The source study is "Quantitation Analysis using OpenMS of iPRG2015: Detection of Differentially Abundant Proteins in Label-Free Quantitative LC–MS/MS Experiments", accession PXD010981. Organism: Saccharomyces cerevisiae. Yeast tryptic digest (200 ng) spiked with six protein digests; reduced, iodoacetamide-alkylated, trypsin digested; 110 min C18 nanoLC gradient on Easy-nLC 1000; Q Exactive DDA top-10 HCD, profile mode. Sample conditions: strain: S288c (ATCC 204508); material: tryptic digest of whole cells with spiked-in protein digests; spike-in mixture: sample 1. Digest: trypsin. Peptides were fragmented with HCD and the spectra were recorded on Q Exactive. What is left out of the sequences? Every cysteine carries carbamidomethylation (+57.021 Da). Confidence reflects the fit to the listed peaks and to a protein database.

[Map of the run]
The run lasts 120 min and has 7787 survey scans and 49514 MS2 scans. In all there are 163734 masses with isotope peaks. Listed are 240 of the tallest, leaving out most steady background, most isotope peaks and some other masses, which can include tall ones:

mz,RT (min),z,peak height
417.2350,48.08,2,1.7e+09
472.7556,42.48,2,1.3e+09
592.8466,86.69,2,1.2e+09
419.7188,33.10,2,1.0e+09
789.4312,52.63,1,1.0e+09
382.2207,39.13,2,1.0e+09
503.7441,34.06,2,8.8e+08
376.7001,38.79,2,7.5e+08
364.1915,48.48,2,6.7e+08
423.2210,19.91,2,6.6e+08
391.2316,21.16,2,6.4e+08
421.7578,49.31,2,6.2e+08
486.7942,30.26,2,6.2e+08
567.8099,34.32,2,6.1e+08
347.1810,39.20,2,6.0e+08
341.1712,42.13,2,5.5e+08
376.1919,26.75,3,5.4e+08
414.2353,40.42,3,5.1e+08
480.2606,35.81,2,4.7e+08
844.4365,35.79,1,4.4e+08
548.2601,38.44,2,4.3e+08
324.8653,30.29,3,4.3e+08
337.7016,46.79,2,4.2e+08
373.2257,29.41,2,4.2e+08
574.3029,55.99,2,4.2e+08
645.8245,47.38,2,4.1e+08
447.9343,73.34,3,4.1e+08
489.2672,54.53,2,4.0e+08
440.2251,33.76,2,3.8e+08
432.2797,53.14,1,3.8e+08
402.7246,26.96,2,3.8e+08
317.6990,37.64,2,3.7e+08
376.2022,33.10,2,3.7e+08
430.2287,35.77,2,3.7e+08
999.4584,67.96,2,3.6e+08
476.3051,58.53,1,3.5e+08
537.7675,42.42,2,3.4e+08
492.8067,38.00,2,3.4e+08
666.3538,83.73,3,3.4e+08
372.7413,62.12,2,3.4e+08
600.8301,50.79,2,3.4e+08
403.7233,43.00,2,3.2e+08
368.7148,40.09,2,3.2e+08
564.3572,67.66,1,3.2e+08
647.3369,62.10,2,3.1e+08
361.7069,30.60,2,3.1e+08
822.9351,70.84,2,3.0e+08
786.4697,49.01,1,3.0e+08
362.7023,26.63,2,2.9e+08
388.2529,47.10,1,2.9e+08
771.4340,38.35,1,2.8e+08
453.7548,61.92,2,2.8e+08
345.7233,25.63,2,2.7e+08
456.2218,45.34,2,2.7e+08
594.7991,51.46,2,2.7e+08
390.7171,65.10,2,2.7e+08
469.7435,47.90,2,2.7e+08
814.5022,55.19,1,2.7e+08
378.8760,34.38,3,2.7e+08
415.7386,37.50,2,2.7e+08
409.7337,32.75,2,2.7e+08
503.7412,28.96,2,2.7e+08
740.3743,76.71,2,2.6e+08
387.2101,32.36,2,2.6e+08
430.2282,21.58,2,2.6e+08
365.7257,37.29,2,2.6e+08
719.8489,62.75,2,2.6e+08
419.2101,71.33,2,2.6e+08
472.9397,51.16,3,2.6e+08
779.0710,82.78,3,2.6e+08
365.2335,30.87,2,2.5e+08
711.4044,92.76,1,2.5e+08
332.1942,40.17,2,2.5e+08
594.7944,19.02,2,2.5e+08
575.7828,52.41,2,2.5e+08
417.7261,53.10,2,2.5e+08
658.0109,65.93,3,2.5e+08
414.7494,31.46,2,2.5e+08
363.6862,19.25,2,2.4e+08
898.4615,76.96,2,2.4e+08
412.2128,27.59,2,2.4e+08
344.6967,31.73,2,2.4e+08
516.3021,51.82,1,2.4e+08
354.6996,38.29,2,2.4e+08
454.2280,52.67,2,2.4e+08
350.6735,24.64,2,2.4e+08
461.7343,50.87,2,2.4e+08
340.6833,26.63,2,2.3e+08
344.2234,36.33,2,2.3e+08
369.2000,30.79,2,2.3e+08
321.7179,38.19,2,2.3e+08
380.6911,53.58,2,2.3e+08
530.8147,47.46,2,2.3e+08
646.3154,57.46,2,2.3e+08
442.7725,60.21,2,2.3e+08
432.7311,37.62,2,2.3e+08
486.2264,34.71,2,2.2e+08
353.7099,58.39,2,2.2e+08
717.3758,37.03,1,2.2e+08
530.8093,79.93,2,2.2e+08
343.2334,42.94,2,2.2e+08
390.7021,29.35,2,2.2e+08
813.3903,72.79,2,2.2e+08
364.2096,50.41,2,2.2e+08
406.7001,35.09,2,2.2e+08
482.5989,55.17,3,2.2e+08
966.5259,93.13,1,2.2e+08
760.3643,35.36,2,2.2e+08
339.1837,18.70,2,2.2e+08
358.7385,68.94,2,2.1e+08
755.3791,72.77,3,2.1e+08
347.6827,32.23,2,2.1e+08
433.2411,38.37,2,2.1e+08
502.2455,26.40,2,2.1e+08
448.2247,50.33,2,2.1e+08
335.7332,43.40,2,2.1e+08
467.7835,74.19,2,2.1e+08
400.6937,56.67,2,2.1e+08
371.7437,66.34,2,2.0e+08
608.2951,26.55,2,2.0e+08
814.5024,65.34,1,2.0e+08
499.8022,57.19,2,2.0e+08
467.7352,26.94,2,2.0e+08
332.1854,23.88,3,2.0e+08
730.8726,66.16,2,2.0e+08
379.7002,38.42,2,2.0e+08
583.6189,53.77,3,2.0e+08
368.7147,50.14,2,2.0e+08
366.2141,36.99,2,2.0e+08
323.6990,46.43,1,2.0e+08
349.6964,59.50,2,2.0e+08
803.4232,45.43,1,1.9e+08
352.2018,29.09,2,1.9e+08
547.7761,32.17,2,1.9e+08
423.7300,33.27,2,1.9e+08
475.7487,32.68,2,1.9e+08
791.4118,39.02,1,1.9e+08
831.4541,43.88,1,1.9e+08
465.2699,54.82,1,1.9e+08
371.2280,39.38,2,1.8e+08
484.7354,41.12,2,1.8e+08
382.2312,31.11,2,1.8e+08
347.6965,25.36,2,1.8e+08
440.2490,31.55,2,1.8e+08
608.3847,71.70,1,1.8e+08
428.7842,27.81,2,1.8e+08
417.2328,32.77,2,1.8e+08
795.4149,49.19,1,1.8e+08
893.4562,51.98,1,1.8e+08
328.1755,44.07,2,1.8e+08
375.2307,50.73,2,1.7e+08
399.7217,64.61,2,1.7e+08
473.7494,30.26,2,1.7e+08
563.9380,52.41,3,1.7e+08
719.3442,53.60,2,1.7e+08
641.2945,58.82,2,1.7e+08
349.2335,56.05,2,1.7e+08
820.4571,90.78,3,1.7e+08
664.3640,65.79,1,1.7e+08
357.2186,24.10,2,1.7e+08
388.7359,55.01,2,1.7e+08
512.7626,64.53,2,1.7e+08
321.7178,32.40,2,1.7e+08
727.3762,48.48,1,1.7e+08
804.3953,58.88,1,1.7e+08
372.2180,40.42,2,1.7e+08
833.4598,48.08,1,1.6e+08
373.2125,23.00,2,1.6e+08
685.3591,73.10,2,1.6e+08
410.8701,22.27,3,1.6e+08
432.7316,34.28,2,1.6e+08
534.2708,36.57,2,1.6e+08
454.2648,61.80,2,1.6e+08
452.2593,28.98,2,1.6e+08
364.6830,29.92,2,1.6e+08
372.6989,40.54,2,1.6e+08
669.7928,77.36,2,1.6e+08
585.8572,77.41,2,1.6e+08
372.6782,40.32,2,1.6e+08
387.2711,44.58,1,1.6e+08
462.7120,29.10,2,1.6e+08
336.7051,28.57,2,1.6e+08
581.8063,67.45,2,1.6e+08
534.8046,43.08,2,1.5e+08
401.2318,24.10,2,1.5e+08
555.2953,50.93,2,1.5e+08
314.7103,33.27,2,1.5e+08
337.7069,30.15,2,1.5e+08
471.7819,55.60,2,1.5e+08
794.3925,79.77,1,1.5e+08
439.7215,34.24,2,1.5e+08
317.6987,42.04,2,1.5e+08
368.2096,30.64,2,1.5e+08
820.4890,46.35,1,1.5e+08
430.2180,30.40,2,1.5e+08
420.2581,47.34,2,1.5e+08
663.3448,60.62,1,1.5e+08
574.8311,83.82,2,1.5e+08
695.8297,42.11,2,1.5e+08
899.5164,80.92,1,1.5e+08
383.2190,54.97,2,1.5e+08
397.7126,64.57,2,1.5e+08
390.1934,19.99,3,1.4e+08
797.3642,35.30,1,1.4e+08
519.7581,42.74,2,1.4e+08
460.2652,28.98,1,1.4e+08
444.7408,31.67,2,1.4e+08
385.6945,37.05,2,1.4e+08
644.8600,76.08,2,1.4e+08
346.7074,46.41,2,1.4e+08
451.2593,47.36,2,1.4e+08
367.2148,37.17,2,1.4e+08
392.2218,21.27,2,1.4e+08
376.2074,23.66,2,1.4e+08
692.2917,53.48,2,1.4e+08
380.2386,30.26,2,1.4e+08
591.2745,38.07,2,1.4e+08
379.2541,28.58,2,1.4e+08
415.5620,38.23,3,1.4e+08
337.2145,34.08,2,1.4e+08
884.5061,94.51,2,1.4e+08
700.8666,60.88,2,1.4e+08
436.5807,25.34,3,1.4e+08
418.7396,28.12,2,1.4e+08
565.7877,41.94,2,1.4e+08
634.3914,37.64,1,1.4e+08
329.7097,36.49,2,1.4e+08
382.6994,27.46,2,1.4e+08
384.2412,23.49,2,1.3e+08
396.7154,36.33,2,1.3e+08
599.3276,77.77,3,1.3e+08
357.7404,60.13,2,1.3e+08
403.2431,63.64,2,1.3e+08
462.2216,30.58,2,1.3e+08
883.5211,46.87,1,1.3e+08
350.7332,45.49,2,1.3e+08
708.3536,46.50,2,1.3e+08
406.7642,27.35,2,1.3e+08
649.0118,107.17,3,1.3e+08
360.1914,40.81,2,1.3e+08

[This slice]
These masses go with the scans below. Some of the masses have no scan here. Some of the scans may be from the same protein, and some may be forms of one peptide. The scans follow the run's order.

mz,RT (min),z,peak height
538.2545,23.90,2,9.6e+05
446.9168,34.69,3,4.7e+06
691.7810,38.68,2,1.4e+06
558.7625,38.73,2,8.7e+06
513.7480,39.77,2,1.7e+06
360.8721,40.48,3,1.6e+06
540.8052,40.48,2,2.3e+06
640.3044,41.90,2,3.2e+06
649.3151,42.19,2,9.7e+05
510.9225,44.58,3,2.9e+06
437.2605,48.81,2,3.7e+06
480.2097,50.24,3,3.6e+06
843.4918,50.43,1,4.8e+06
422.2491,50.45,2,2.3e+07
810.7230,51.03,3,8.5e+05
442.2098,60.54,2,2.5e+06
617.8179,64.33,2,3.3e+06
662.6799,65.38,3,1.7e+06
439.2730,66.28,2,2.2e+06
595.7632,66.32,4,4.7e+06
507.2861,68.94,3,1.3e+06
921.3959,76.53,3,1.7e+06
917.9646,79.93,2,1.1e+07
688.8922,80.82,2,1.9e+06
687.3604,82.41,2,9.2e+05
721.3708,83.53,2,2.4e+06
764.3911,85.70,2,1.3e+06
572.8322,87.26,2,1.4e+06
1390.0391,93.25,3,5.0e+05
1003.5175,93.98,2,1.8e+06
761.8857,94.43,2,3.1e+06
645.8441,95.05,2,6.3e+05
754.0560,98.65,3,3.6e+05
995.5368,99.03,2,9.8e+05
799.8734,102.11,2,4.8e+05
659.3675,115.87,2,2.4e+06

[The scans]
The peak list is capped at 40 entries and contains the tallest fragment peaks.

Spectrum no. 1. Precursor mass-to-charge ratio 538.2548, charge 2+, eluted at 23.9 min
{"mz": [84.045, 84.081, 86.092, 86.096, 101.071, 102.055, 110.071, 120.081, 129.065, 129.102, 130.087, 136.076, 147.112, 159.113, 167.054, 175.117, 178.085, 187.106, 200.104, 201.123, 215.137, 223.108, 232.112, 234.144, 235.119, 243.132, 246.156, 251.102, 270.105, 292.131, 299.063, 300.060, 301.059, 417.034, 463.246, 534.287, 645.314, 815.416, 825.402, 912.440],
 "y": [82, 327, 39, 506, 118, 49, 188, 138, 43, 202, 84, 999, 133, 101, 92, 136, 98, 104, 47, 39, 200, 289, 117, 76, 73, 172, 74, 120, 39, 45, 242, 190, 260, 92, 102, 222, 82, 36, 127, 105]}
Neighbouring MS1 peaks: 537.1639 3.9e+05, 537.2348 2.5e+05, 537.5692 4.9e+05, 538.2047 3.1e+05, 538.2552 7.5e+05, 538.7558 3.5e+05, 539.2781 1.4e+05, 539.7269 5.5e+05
What each peak is:
147.112  y1 +K
234.144  y2 +S
463.246  y4 +QT
534.287  y5 +A
825.402  y7 +YQ
912.440  y8 +S
251.102  b2 +YS
129.102  y1-H2O
130.087  y1-NH3
645.314  y6-NH3
223.108  a2
84.045  imm(Q-NH3)
84.081  imm(K-NH3)
101.071  imm(Q)
136.076  imm(Y)
Best candidate: YSYQAQTSK (firm, 99%)

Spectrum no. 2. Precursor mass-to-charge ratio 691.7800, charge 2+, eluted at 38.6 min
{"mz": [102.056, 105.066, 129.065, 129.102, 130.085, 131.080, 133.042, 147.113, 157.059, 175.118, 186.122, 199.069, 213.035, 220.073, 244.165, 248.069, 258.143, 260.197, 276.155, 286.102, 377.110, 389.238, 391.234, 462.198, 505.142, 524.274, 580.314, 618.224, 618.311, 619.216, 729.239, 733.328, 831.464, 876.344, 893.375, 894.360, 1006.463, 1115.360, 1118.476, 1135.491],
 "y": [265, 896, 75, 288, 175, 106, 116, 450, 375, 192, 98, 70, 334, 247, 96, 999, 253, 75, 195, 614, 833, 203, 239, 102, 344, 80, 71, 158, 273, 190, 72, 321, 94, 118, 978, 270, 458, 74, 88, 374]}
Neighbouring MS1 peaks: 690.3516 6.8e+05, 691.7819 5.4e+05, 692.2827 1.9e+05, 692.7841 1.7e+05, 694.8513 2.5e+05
What each peak is:
147.113  y1 +K
276.155  y2 +E
389.238  y3 +I
618.311  y5 +ND
733.328  y6 +D
893.375  y7 +C
1006.463  y8 +I
1135.491  y9 +E
248.069  b2 +SC
377.110  b3 +E
129.102  y1-H2O
130.085  y1-NH3
258.143  y2-H2O
876.344  y7-NH3
1118.476  y9-NH3
220.073  a2
102.056  imm(E)
133.042  imm(C(cam))
Best candidate: SCEICDNDIEK (firm, 99%)

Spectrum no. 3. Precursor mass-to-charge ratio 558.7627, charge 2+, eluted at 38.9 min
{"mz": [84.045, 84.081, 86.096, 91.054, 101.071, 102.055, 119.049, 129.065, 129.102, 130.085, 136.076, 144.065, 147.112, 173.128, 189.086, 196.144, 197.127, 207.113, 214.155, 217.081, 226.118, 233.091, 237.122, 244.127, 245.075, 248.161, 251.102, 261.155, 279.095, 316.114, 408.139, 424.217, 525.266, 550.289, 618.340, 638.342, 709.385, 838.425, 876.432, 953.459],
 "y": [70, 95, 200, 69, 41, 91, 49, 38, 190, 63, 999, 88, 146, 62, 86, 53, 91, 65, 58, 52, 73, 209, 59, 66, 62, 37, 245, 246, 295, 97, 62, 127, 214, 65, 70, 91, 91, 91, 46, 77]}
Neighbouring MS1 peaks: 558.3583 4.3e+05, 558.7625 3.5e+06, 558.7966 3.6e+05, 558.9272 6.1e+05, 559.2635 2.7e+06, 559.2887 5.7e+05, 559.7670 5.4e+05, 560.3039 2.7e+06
What each peak is:
147.112  y1 +K
261.155  y2 +N
424.217  y3 +Y
525.266  y4 +T
638.342  y5 +I
709.385  y6 +A
838.425  y7 +E
953.459  y8 +D
279.095  b2 +YD
408.139  b3 +E
129.102  y1-H2O
130.085  y1-NH3
244.127  y2-NH3
251.102  a2
217.081  DE-CO internal
245.075  DE internal
316.114  DEA internal
84.045  imm(E-H2O)
84.081  imm(K-NH3)
86.096  imm(L/I)
102.055  imm(E)
136.076  imm(Y)
Best candidate: YDEAITYNK (firm, 99%)

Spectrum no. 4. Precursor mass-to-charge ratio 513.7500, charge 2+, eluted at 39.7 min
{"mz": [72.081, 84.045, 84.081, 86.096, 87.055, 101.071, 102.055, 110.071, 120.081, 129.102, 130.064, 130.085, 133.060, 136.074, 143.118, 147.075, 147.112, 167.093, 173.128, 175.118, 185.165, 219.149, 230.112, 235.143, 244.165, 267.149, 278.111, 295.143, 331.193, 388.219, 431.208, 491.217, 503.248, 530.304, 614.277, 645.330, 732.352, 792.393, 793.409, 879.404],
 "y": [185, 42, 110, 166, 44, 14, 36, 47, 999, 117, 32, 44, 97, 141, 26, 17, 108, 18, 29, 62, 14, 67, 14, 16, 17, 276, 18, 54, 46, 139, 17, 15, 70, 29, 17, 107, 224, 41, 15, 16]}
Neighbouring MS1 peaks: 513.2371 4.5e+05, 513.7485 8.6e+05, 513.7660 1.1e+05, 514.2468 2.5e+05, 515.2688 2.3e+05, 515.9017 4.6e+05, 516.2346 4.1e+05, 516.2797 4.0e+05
What each peak is:
147.112  y1 +K
331.193  y3 +PS
388.219  y4 +G
503.248  y5 +D
732.352  y7 +TQ
879.404  y8 +F
295.143  b2 +FF
129.102  y1-H2O
130.085  y1-NH3
614.277  y6-NH3
431.208  y8-H2O²⁺
267.149  a2
230.112  TQ internal
84.045  imm(Q-NH3)
84.081  imm(K-NH3)
101.071  imm(Q)
120.081  imm(F)
Best candidate: FFTQDGPSK (good, 90%)

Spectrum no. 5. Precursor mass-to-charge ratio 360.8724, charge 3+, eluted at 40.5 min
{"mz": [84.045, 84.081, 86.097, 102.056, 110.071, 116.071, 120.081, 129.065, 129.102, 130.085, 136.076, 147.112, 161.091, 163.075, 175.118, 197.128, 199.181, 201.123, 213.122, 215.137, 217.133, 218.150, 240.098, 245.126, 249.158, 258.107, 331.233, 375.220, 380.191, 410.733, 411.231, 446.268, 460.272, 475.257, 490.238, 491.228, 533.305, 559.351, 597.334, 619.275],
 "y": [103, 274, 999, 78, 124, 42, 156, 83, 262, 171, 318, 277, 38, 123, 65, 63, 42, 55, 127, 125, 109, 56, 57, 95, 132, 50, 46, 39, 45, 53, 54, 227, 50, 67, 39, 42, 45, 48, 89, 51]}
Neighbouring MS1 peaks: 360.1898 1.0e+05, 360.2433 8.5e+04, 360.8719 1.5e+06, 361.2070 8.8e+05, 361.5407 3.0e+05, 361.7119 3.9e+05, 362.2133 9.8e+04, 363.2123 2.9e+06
What each peak is:
147.112  y1 +K
218.150  y2 +A
331.233  y3 +L
460.272  y4 +E
597.334  y5 +H
129.102  y1-H2O
130.085  y1-NH3
201.123  y2-NH3
410.733  y7-H2O²⁺
411.231  y7-NH3²⁺
475.257  y8-H2O²⁺
215.137  a2
240.098  EQ-H2O internal
258.107  EQ internal
380.191  LHE internal
84.045  imm(E-H2O)
84.081  imm(K-NH3)
86.097  imm(L/I)
102.056  imm(E)
110.071  imm(H)
Best candidate: LEQLHELAK (firm, 99%)

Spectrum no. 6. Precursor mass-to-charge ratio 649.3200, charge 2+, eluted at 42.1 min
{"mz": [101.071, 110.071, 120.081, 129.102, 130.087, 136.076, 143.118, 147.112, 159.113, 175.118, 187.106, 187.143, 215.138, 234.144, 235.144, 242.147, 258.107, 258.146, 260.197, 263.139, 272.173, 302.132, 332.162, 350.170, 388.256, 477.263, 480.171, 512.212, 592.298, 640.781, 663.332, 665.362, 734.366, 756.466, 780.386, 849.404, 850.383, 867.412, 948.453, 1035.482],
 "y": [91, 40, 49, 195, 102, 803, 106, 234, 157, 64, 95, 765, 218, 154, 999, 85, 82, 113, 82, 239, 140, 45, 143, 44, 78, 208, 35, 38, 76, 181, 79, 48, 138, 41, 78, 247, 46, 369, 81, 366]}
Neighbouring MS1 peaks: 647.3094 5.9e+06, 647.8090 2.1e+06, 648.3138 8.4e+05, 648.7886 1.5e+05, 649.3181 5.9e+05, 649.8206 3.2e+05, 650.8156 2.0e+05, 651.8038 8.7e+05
What each peak is:
147.112  y1 +K
234.144  y2 +S
477.263  y5 +GSV
592.298  y6 +D
663.332  y7 +A
734.366  y8 +A
849.404  y9 +D
948.453  y10 +V
1035.482  y11 +S
263.139  b2 +YV
350.170  b3 +S
129.102  y1-H2O
130.087  y1-NH3
332.162  b3-H2O
235.144  a2
159.113  VS-CO internal
187.106  VS internal
258.107  DAA internal
302.132  SVD internal
136.076  imm(Y)
Best candidate: YVSVDAADGSVSK (good, 90%)

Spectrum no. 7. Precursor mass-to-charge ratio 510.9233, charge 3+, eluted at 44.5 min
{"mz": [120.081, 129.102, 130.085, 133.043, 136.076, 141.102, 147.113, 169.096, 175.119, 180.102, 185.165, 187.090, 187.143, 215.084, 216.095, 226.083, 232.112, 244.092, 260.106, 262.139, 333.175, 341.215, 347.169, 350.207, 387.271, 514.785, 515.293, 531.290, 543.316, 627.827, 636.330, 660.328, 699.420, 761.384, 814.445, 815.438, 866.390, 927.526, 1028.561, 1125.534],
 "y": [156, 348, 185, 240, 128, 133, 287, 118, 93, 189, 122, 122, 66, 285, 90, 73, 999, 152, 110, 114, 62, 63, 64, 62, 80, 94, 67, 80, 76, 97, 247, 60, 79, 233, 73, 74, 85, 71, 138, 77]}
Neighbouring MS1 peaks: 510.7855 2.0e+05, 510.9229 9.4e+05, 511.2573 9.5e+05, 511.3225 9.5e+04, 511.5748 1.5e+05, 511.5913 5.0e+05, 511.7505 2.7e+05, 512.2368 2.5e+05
What each peak is:
147.113  y1 +K
262.139  y2 +D
333.175  y3 +A
543.316  y5 +PL
699.420  y6 +R
350.207  y6²⁺
814.445  y7 +D
927.526  y8 +L
1028.561  y9 +T
514.785  y9²⁺
636.330  y11²⁺ +NE
260.106  b2 +CV
129.102  y1-H2O
130.085  y1-NH3
627.827  y11-NH3²⁺
133.043  a1
232.112  a2
216.095  NE-CO internal
226.083  NE-H2O internal
244.092  NE internal
Best candidate: CVNETLDRPLADK (firm, 99%)

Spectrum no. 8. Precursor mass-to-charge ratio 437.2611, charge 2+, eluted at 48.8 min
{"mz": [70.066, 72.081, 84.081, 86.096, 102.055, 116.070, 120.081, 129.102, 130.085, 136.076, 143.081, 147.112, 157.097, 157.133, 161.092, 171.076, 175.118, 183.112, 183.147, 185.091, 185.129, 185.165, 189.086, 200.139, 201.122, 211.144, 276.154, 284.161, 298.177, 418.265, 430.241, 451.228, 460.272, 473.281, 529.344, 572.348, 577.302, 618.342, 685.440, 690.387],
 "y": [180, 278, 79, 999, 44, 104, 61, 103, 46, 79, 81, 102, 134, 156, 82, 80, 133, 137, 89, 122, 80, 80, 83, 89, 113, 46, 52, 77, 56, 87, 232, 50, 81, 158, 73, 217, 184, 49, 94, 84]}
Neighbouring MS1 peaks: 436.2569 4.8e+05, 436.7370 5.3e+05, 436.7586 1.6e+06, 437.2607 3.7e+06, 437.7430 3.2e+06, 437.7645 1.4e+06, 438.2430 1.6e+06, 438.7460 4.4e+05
What each peak is:
175.118  y1 +R
473.281  y4 +NLA
572.348  y5 +V
189.086  b2 +ST
171.076  b2-H2O
284.161  b3-H2O
161.092  a2
157.133  LA-CO internal
185.129  LA internal
72.081  imm(V)
86.096  imm(L/I)
Best candidate: STIVNLAR (firm, 99%)

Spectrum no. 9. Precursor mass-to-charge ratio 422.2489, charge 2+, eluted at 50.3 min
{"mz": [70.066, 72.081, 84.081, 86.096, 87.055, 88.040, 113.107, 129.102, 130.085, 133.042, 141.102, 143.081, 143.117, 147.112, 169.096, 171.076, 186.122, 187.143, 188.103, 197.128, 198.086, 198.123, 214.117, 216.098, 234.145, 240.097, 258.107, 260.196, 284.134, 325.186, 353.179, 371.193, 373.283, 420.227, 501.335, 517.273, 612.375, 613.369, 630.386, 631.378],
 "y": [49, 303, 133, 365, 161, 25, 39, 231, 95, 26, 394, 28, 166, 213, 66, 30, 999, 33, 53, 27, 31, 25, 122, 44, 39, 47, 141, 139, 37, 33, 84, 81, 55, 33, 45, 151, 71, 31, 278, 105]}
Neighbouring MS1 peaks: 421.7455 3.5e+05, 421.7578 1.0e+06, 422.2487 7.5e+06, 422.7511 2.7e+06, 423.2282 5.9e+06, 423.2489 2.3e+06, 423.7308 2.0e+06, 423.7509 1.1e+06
What each peak is:
147.112  y1 +K
260.196  y2 +L
373.283  y3 +L
501.335  y4 +Q
129.102  y1-H2O
130.085  y1-NH3
72.081  imm(V)
84.081  imm(K-NH3)
86.096  imm(L/I)
87.055  imm(N)
Best candidate: EVNQLLK (firm, 98%)

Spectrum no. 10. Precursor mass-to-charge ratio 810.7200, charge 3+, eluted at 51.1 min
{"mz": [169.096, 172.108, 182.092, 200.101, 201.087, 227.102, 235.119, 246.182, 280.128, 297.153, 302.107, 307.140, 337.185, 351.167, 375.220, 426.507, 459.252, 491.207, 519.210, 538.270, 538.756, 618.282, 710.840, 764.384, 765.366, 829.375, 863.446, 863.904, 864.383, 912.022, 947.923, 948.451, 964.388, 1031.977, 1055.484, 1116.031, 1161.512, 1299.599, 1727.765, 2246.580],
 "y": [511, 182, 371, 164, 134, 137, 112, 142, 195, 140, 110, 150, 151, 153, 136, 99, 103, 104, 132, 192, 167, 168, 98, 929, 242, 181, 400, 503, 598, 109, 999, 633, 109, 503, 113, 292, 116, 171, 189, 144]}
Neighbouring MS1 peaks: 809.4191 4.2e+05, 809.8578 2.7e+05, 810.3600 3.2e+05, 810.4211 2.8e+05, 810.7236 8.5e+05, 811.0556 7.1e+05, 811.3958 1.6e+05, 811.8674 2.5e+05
What each peak is:
246.182  y2 +VK
375.220  y3 +E
764.384  y6 +PEY
863.446  y7 +V
618.282  y10²⁺ +QED
863.904  y14²⁺
947.923  y16²⁺ +PA
1031.977  y18²⁺ +PA
1116.031  y20²⁺ +PA
200.101  b2 +QA
297.153  b3 +P
182.092  b2-H2O
280.128  b3-NH3
351.167  b4-NH3
172.108  a2
169.096  AP internal
227.102  PE internal
235.119  PH internal
337.185  APAP internal
Best candidate: QAPAPAPAPHEQQEDVPEYEVK (good, 90%)

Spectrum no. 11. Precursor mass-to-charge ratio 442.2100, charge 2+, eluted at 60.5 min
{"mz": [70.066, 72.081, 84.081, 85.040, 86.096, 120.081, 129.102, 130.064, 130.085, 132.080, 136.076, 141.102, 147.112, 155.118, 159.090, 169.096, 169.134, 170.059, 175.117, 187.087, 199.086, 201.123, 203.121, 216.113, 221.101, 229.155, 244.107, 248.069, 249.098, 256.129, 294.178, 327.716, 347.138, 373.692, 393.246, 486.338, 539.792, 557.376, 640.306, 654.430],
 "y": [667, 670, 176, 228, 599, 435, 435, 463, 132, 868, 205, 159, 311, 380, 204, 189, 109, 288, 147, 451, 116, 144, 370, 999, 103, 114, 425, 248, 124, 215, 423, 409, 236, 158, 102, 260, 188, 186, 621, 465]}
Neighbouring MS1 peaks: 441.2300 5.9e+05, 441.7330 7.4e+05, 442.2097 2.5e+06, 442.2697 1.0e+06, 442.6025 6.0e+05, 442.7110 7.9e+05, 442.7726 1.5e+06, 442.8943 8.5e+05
What each peak is:
147.112  y1 +K
294.178  y2 +F
393.246  y3 +V
640.306  y5 +SC
244.107  b2 +GW
129.102  y1-H2O
130.085  y1-NH3
216.113  a2
347.138  SCV internal
72.081  imm(V)
84.081  imm(K-NH3)
120.081  imm(F)
159.090  imm(W)
Best candidate: GWSCVFK (good, 95%)

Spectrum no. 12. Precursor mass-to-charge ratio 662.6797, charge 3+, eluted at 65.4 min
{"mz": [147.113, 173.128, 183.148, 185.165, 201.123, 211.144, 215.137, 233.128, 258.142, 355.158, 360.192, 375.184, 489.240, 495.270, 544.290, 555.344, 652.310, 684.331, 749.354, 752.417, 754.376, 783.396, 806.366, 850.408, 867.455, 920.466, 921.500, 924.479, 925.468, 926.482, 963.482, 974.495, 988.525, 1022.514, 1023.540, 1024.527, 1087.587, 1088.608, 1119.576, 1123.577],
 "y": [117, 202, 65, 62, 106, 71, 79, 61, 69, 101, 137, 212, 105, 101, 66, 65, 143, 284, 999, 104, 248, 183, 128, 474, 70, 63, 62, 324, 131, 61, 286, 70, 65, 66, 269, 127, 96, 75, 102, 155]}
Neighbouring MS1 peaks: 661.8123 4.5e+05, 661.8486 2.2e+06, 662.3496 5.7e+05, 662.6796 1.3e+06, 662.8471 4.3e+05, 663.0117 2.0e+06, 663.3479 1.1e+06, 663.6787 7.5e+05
What each peak is:
360.192  y3 +GQR
489.240  y4 +E
652.310  y5 +Y
749.354  y6 +P
375.184  y6²⁺
850.408  y7 +T
963.482  y8 +I
1119.576  y10 +GV
754.376  b7
867.455  b8 +I
924.479  b9 +G
1023.540  b10 +V
215.137  IT internal
355.158  PEQ internal
Best candidate: DGVKPEQIGVITPYEGQR (firm, 99%)

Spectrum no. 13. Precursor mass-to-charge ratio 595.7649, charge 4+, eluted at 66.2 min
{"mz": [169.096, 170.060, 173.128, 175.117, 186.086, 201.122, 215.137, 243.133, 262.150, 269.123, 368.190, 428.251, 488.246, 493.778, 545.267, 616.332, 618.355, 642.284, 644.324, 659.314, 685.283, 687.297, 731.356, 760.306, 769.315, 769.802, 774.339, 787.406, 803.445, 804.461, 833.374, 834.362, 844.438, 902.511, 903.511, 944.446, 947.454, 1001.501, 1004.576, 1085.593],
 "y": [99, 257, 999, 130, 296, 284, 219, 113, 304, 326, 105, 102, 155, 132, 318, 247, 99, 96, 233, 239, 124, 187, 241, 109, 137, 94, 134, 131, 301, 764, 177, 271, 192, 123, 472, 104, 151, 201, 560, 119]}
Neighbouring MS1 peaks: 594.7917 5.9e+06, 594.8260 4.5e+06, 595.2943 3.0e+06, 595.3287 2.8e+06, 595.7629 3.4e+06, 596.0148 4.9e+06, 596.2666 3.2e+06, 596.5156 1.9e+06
What each peak is: nothing assigned
Best candidate: no peptide assigned

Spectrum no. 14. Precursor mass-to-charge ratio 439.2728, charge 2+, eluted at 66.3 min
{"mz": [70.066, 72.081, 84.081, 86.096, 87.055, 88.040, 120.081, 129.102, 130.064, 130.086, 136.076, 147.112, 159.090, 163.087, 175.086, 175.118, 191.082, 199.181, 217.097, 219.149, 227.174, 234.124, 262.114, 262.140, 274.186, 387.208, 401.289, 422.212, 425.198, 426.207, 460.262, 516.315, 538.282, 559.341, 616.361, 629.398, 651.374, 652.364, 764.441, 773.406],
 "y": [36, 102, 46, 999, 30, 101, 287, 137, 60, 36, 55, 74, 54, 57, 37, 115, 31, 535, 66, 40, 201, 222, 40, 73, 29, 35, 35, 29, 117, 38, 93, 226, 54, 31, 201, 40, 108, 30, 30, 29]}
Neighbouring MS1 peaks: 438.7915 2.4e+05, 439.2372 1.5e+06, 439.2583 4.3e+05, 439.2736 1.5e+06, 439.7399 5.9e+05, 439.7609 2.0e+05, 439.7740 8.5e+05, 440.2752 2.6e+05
What each peak is:
147.112  y1 +K
262.140  y2 +D
425.198  y3 +Y
538.282  y4 +I
651.374  y5 +L
764.441  y6 +L
227.174  b2 +IL
129.102  y1-H2O
130.086  y1-NH3
199.181  a2
84.081  imm(K-NH3)
86.096  imm(L/I)
88.040  imm(D)
136.076  imm(Y)
Best candidate: ILLIYDK (firm, 99%)

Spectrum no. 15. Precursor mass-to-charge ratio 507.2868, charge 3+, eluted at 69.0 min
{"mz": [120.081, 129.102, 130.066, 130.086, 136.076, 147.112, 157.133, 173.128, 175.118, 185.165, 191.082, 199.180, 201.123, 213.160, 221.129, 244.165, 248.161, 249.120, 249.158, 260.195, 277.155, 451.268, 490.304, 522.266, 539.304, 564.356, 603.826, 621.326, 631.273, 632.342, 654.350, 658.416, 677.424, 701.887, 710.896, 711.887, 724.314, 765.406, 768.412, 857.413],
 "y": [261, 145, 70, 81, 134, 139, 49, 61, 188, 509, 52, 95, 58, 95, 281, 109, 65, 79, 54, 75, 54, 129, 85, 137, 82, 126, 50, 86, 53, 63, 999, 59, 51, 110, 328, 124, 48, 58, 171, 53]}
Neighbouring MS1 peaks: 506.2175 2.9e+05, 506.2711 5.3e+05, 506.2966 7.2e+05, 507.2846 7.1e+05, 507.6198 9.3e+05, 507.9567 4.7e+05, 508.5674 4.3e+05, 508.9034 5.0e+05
What each peak is:
175.118  y1 +R
451.268  y3 +YL
564.356  y4 +L
677.424  y5 +I
539.304  y8²⁺ +RDE
603.826  y9²⁺ +E
654.350  y10²⁺ +T
710.896  y11²⁺ +L
213.160  b2 +VL
701.887  y11-H2O²⁺
185.165  a2
249.158  LY-CO internal
277.155  LY internal
136.076  imm(Y)
Best candidate: VLTERDEILYLR (firm, 99%)

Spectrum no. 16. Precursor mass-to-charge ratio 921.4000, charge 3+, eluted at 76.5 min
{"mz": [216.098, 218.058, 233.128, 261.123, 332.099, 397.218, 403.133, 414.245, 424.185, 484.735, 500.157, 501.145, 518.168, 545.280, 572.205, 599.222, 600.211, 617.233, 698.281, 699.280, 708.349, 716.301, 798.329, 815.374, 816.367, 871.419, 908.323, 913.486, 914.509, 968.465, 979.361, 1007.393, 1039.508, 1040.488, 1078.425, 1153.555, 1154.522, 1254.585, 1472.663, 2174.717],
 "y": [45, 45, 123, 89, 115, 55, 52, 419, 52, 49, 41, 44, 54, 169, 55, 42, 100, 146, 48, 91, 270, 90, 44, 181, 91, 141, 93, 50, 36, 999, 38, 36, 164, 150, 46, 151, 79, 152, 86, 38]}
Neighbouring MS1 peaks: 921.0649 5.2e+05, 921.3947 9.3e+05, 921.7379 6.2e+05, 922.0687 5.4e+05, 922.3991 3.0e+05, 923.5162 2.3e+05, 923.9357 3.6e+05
What each peak is: nothing assigned
Best candidate: none found

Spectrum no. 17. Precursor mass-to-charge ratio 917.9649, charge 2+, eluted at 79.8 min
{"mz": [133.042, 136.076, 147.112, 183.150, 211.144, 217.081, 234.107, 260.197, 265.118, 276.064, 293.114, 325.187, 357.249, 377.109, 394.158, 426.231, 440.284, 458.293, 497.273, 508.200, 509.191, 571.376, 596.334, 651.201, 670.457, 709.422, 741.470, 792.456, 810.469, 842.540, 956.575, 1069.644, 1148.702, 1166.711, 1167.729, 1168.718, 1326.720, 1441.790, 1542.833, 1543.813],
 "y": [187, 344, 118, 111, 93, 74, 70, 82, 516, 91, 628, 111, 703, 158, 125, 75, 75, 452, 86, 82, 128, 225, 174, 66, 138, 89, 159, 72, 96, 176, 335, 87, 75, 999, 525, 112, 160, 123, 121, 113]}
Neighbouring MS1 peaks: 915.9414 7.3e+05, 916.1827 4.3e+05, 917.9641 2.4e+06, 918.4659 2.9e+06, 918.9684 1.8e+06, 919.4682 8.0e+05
What each peak is:
147.112  y1 +K
260.197  y2 +L
357.249  y3 +P
458.293  y4 +T
571.376  y5 +I
670.457  y6 +V
842.540  y8 +TA
956.575  y9 +N
1069.644  y10 +L
1166.711  y11 +P
1326.720  y12 +C
1441.790  y13 +D
1542.833  y14 +T
293.114  b2 +YE
394.158  b3 +T
509.191  b4 +D
440.284  y4-H2O
1148.702  y11-H2O
651.201  b5-H2O
265.118  a2
183.150  PL-CO internal
211.144  PL internal
217.081  TD internal
276.064  DC internal
325.187  PLN internal
377.109  TDC internal
426.231  PLNT internal
497.273  PLNTA internal
133.042  imm(C(cam))
136.076  imm(Y)
Best candidate: YETDCPLNTAVITPLK (firm, 99%)

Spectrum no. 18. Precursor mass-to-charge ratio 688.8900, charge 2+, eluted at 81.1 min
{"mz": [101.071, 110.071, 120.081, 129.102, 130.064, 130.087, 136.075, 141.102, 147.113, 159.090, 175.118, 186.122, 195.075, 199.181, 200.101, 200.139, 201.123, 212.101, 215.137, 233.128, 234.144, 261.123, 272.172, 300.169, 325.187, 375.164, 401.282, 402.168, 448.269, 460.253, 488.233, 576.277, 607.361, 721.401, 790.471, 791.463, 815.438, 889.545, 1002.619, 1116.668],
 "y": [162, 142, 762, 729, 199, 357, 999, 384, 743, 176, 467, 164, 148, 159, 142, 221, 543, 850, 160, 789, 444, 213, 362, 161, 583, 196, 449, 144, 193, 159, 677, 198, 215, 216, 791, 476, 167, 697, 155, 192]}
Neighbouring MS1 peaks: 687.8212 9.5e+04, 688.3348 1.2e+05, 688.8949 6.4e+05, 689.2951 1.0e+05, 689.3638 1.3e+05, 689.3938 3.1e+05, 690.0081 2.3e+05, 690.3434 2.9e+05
What each peak is:
147.113  y1 +K
234.144  y2 +S
448.269  y4 +TL
790.471  y7 +TLQ
889.545  y8 +V
1002.619  y9 +L
1116.668  y10 +N
607.361  y11²⁺ +P
261.123  b2 +YP
375.164  b3 +N
129.102  y1-H2O
130.087  y1-NH3
233.128  a2
325.187  PNL internal
101.071  imm(Q)
136.075  imm(Y)
Best candidate: YPNLVTLQTLSK (firm, 99%)

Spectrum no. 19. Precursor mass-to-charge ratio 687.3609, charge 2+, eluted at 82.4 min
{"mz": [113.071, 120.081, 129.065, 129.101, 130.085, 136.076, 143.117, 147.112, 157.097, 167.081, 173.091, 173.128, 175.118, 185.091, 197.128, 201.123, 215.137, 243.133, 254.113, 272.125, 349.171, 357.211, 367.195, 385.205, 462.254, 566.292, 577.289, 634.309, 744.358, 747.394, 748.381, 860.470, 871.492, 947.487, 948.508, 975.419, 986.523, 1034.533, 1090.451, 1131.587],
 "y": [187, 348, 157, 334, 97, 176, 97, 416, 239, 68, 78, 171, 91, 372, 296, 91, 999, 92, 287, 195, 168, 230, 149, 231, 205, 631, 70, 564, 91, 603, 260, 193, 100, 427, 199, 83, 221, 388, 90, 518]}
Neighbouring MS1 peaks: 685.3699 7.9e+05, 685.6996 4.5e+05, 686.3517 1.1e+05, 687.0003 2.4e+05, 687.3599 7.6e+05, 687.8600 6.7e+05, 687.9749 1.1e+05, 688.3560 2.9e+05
What each peak is:
147.112  y1 +K
349.171  y3 +SD
462.254  y4 +L
577.289  y5 +D
634.309  y6 +G
747.394  y7 +L
860.470  y8 +I
1034.533  y10 +SS
1131.587  y11 +P
566.292  y11²⁺
243.133  b2 +EI
129.101  y1-H2O
130.085  y1-NH3
215.137  a2
157.097  PS-CO internal
167.081  PS-H2O internal
173.128  SI-CO internal
185.091  PS internal
201.123  SI internal
254.113  PSS-H2O internal
272.125  PSS internal
385.205  IPSS internal
Best candidate: EIPSSILGDLSDK (firm, 99%)

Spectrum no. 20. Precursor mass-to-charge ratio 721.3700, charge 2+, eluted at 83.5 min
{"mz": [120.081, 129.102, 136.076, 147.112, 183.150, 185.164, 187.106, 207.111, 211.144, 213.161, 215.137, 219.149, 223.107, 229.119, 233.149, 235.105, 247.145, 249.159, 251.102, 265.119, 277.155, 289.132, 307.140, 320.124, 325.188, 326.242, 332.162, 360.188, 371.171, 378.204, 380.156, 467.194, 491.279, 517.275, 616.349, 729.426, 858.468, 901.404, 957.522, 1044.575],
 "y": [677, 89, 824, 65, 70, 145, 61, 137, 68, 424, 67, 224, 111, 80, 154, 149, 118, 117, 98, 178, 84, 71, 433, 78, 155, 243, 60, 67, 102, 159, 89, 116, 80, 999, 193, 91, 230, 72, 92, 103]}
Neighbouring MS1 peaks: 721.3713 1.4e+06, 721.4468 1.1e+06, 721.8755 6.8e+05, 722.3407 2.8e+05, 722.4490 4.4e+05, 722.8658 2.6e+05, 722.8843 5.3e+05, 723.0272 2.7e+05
What each peak is:
147.112  y1 +K
307.140  y2 +C
517.275  y4 +PI
616.349  y5 +V
729.426  y6 +I
858.468  y7 +E
1044.575  y9 +SV
235.105  b2 +FS
129.102  y1-H2O
289.132  y2-H2O
380.156  b3-H2O
467.194  b4-H2O
207.111  a2
187.106  SV internal
211.144  PI internal
223.107  SY-CO internal
251.102  SY internal
371.171  PIC internal
120.081  imm(F)
136.076  imm(Y)
Best candidate: FSYSVEIVPICK (firm, 99%)

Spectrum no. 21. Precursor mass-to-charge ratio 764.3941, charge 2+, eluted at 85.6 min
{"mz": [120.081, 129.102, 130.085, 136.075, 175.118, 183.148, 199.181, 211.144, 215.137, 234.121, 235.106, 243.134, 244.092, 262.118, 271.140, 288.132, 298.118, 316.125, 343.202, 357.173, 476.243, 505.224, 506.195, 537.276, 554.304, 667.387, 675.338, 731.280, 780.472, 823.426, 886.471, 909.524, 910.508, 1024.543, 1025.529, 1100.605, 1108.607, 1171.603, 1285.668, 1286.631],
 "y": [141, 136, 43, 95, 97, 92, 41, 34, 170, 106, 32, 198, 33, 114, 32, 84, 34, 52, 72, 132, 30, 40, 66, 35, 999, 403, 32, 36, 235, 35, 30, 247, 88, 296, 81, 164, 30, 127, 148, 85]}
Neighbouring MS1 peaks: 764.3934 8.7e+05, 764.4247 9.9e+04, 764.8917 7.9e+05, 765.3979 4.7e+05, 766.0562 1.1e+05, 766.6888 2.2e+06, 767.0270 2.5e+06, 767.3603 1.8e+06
What each peak is:
175.118  y1 +R
343.202  y3 +PA
554.304  y5 +PN
667.387  y6 +I
780.472  y7 +L
909.524  y8 +E
1024.543  y9 +D
1171.603  y10 +F
1285.668  y11 +N
243.134  b2 +IE
357.173  b3 +N
537.276  y5-NH3
731.280  b6-NH3
215.137  a2
183.148  IP-CO internal
211.144  IP internal
244.092  EN internal
262.118  NF internal
120.081  imm(F)
Best candidate: IENFDELIPNPAR (firm, 99%)

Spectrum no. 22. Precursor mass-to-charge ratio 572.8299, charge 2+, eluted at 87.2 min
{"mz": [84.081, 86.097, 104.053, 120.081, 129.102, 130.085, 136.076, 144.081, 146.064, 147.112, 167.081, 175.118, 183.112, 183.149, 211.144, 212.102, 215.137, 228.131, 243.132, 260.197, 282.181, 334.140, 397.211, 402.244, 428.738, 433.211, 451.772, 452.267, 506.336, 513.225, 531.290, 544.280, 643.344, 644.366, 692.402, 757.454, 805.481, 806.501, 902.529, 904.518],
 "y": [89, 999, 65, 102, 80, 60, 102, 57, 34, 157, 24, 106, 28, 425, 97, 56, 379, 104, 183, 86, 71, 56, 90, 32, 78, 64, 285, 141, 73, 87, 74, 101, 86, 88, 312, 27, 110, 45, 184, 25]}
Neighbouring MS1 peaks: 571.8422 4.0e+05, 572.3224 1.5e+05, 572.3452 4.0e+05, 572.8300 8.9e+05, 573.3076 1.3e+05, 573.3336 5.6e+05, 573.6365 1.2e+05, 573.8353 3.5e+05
What each peak is:
147.112  y1 +K
260.197  y2 +I
506.336  y4 +FV
692.402  y6 +AD
805.481  y7 +I
902.529  y8 +P
451.772  y8²⁺
243.132  b2 +IE
129.102  y1-H2O
130.085  y1-NH3
215.137  a2
183.149  PI-CO internal
211.144  PI internal
282.181  PIA internal
334.140  ADF internal
397.211  PIAD internal
433.211  ADFV internal
544.280  PIADF internal
643.344  PIADFV internal
84.081  imm(K-NH3)
86.097  imm(L/I)
120.081  imm(F)
Best candidate: IEPIADFVIK (good, 90%)

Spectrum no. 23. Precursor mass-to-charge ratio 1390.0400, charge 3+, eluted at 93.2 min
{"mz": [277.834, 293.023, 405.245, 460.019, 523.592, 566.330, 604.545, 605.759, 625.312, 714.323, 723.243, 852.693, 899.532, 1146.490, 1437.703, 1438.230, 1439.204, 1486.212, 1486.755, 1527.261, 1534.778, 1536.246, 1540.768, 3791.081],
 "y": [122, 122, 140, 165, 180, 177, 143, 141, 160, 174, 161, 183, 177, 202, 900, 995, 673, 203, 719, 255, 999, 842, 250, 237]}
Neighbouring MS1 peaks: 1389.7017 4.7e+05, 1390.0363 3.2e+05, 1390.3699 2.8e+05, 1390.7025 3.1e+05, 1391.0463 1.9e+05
What each peak is: nothing assigned
Best candidate: unassigned

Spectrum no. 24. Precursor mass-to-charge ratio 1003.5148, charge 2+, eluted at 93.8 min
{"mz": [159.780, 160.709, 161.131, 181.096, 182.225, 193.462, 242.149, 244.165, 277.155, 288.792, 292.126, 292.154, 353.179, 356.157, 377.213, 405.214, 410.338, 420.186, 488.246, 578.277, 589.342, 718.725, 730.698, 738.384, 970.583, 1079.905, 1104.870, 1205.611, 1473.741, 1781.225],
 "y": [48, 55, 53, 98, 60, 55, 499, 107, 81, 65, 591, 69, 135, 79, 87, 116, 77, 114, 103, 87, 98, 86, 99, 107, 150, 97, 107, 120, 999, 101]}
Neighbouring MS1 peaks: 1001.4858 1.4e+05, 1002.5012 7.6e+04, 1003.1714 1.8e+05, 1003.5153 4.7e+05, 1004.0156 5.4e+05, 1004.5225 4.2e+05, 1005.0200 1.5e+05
What each peak is:
244.165  y2 +PK
589.342  y5 +LTM
1473.741  y14
242.149  b3 +AGI
405.214  b4 +Y
277.155  IY internal
292.126  YQ internal
356.157  PNGS internal
Best candidate: AGIYQPNGSSIDTLLTMPK (good, 90%)

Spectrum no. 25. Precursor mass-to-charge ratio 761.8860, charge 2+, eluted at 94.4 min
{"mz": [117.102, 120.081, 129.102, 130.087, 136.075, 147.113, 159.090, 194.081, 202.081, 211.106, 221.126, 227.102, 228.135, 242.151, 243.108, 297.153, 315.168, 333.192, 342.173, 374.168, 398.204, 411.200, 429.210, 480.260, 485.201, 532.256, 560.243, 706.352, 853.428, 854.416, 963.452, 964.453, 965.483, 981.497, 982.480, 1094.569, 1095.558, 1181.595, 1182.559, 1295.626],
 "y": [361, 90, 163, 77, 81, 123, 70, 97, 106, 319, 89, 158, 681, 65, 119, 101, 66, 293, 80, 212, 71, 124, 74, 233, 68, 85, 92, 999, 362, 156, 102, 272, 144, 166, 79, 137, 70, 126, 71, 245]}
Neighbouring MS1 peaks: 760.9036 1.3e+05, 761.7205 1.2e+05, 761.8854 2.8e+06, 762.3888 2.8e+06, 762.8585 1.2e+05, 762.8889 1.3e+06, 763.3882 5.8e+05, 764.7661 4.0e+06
What each peak is:
147.113  y1 +K
333.192  y2 +W
480.260  y3 +F
706.352  y5 +PE
853.428  y6 +F
981.497  y7 +Q
1094.569  y8 +I
1181.595  y9 +S
1295.626  y10 +N
228.135  b2 +VQ
342.173  b3 +N
429.210  b4 +S
129.102  y1-H2O
130.087  y1-NH3
964.453  y7-NH3
211.106  b2-NH3
411.200  b4-H2O
202.081  NS internal
227.102  PE internal
242.151  IQ internal
243.108  QN internal
297.153  NSI-H2O internal
315.168  NSI internal
374.168  FPE internal
120.081  imm(F)
159.090  imm(W)
Best candidate: VQNSIQFPEFWK (firm, 99%)

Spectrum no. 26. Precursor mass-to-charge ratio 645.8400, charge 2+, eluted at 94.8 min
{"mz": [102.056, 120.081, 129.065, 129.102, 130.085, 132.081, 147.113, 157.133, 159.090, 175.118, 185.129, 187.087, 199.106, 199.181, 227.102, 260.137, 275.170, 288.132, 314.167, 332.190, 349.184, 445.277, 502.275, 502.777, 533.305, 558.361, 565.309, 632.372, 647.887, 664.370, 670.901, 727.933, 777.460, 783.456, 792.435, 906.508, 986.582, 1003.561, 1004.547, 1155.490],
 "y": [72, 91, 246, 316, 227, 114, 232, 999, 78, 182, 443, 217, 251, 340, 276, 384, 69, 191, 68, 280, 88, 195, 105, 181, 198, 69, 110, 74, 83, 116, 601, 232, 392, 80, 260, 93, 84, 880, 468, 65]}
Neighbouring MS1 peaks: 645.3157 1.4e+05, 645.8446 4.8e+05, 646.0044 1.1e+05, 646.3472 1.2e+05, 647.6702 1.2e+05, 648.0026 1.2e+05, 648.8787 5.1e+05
What each peak is:
175.118  y1 +R
565.309  y4 +NYL
664.370  y5 +V
777.460  y6 +I
906.508  y7 +E
1003.561  y8 +P
502.275  y8²⁺
288.132  b2 +TW
260.137  a2
102.056  imm(E)
159.090  imm(W)
Best candidate: TWPEIVNYLR (good, 90%)

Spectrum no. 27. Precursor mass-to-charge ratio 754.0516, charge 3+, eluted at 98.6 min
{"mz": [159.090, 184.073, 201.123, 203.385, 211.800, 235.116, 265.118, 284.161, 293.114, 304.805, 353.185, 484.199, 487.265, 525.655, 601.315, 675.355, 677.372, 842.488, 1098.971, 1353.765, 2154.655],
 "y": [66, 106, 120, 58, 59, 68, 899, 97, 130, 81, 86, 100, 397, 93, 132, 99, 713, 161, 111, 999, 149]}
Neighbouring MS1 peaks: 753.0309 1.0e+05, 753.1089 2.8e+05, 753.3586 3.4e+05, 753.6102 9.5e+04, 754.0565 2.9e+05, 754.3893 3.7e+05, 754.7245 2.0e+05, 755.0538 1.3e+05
What each peak is:
487.265  y4
601.315  y5 +N
842.488  y7 +LK
1353.765  y12
677.372  y12²⁺
293.114  b2 +YE
265.118  a2
201.123  SL internal
284.161  PSV internal
159.090  imm(W)
Best candidate: YEGDESLIPSVLDLKNPGWK (good, 90%)

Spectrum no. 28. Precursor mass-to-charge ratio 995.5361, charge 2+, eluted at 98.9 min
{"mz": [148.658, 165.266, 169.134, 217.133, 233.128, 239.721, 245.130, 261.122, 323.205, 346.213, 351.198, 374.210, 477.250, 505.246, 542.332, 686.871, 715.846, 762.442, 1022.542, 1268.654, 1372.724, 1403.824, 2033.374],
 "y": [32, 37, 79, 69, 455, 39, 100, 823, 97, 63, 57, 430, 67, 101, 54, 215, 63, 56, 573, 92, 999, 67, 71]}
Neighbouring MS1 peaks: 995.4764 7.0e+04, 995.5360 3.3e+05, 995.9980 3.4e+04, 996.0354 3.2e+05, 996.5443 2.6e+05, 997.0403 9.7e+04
What each peak is:
762.442  y7
1022.542  y9 +PY
1372.724  y13
686.871  y13²⁺
245.130  b2 +IM
505.246  b4 +PY
217.133  a2
477.250  a4
233.128  PY-CO internal
261.122  PY internal
351.198  PGPV internal
Best candidate: IMPYIPGPVPYVTNSITK (good, 90%)

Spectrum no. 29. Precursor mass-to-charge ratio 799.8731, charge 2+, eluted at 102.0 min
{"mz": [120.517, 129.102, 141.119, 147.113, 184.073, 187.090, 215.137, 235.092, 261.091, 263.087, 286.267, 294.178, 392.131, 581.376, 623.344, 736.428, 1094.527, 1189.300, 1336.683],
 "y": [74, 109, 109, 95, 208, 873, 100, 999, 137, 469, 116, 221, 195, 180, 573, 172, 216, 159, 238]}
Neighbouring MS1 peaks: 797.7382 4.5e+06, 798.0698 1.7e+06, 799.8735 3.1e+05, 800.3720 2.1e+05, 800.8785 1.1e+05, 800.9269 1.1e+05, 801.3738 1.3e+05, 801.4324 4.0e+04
What each peak is:
147.113  y1 +K
294.178  y2 +F
623.344  y5 +SEI
736.428  y6 +L
1094.527  y9 +DDQ
1336.683  y11 +EL
263.087  b2 +MM
392.131  b3 +E
129.102  y1-H2O
235.092  a2
261.091  ME internal
Best candidate: MMELDDQLSEIFK (firm, 99%)

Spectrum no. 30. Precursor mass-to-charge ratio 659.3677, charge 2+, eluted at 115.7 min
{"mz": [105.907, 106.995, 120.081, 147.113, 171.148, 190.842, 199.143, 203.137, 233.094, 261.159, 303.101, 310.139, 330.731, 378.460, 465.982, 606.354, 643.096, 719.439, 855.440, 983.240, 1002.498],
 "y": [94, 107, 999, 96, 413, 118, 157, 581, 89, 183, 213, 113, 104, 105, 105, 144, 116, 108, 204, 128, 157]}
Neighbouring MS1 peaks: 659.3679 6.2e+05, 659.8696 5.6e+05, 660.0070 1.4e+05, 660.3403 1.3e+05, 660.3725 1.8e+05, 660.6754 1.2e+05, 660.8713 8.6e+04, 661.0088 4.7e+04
What each peak is: nothing assigned
Best candidate: no confident match

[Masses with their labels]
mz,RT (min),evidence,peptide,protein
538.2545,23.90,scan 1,YSYQAQTSK,BEM1
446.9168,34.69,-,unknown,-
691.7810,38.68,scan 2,SCEICDNDIEK,SKI2
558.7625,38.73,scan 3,YDEAITYNK,TY1B-ML2 (or a close relative)
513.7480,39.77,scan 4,FFTQDGPSK,SKI2
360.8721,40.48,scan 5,LEQLHELAK,POL5
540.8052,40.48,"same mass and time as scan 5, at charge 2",LEQLHELAK,POL5
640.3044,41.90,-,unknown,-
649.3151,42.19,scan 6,YVSVDAADGSVSK,PIH1
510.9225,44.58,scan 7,CVNETLDRPLADK,POL5
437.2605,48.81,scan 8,STIVNLAR,DPB4
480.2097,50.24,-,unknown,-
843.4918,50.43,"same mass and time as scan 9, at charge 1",EVNQLLK,TY1B-ML2 (or a close relative)
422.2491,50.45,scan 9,EVNQLLK,TY1B-ML2 (or a close relative)
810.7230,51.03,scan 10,QAPAPAPAPHEQQEDVPEYEVK,PIH1
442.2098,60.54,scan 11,GWSCVFK,TY1B-ML2 (or a close relative)
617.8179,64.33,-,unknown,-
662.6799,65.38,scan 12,DGVKPEQIGVITPYEGQR,NAM7
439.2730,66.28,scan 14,ILLIYDK,POL5
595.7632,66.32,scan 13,unknown,-
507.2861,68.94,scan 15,VLTERDEILYLR,UTP22
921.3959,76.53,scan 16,unknown,-
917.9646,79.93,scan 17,YETDCPLNTAVITPLK,TIF34
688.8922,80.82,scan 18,YPNLVTLQTLSK,HIS5
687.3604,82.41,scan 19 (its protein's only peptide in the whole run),EIPSSILGDLSDK,DSS4 (rests on one peptide)
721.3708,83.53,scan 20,FSYSVEIVPICK,NMD3
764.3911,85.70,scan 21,IENFDELIPNPAR,SKI2
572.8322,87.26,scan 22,IEPIADFVIK,PIH1
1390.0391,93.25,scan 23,unknown,-
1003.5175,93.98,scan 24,AGIYQPNGSSIDTLLTMPK,UTP22
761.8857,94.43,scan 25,VQNSIQFPEFWK,POL5
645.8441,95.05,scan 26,TWPEIVNYLR,SKI2
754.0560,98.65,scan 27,YEGDESLIPSVLDLKNPGWK,POL5
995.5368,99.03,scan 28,IMPYIPGPVPYVTNSITK,BEM1
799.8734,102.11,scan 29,MMELDDQLSEIFK,POL5
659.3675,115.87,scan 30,unknown,-

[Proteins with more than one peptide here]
- Scans 1 and 28: 2 peptides of Bud emergence protein 1 (BEM1, P29366). These scans cover residues 81-89 and 350-367 of its 551 residues.
- Scans 2, 4, 21 and 26: 4 peptides of Antiviral helicase SKI2 (SKI2, P35207). These scans cover residues 312-324, 603-611, 613-622 and 860-870 of its 1287 residues.
- Scans 3, 9 and 11: 3 peptides of Transposon Ty1-ML2 Gag-Pol polyprotein (TY1B-ML2, Q03434). These scans cover residues 1234-1242, 1257-1263 and 1410-1416 of its 1755 residues. Each could also come from a close relative.
- Scans 5, 7, 14, 25, 27 and 29: 6 peptides of rDNA transcriptional regulator POL5 (POL5, P39985). These scans cover residues 200-206, 224-243, 322-333, 522-530, 806-818 and 894-906 of its 1022 residues.
- Scans 6, 10 and 22: 3 peptides of Protein interacting with Hsp90 1 (PIH1, P38768). These scans cover residues 19-41 and 249-270 of its 344 residues.
- Scans 15 and 24: 2 peptides of U3 small nucleolar RNA-associated protein 22 (UTP22, P53254). These scans cover residues 193-211 and 854-865 of its 1237 residues.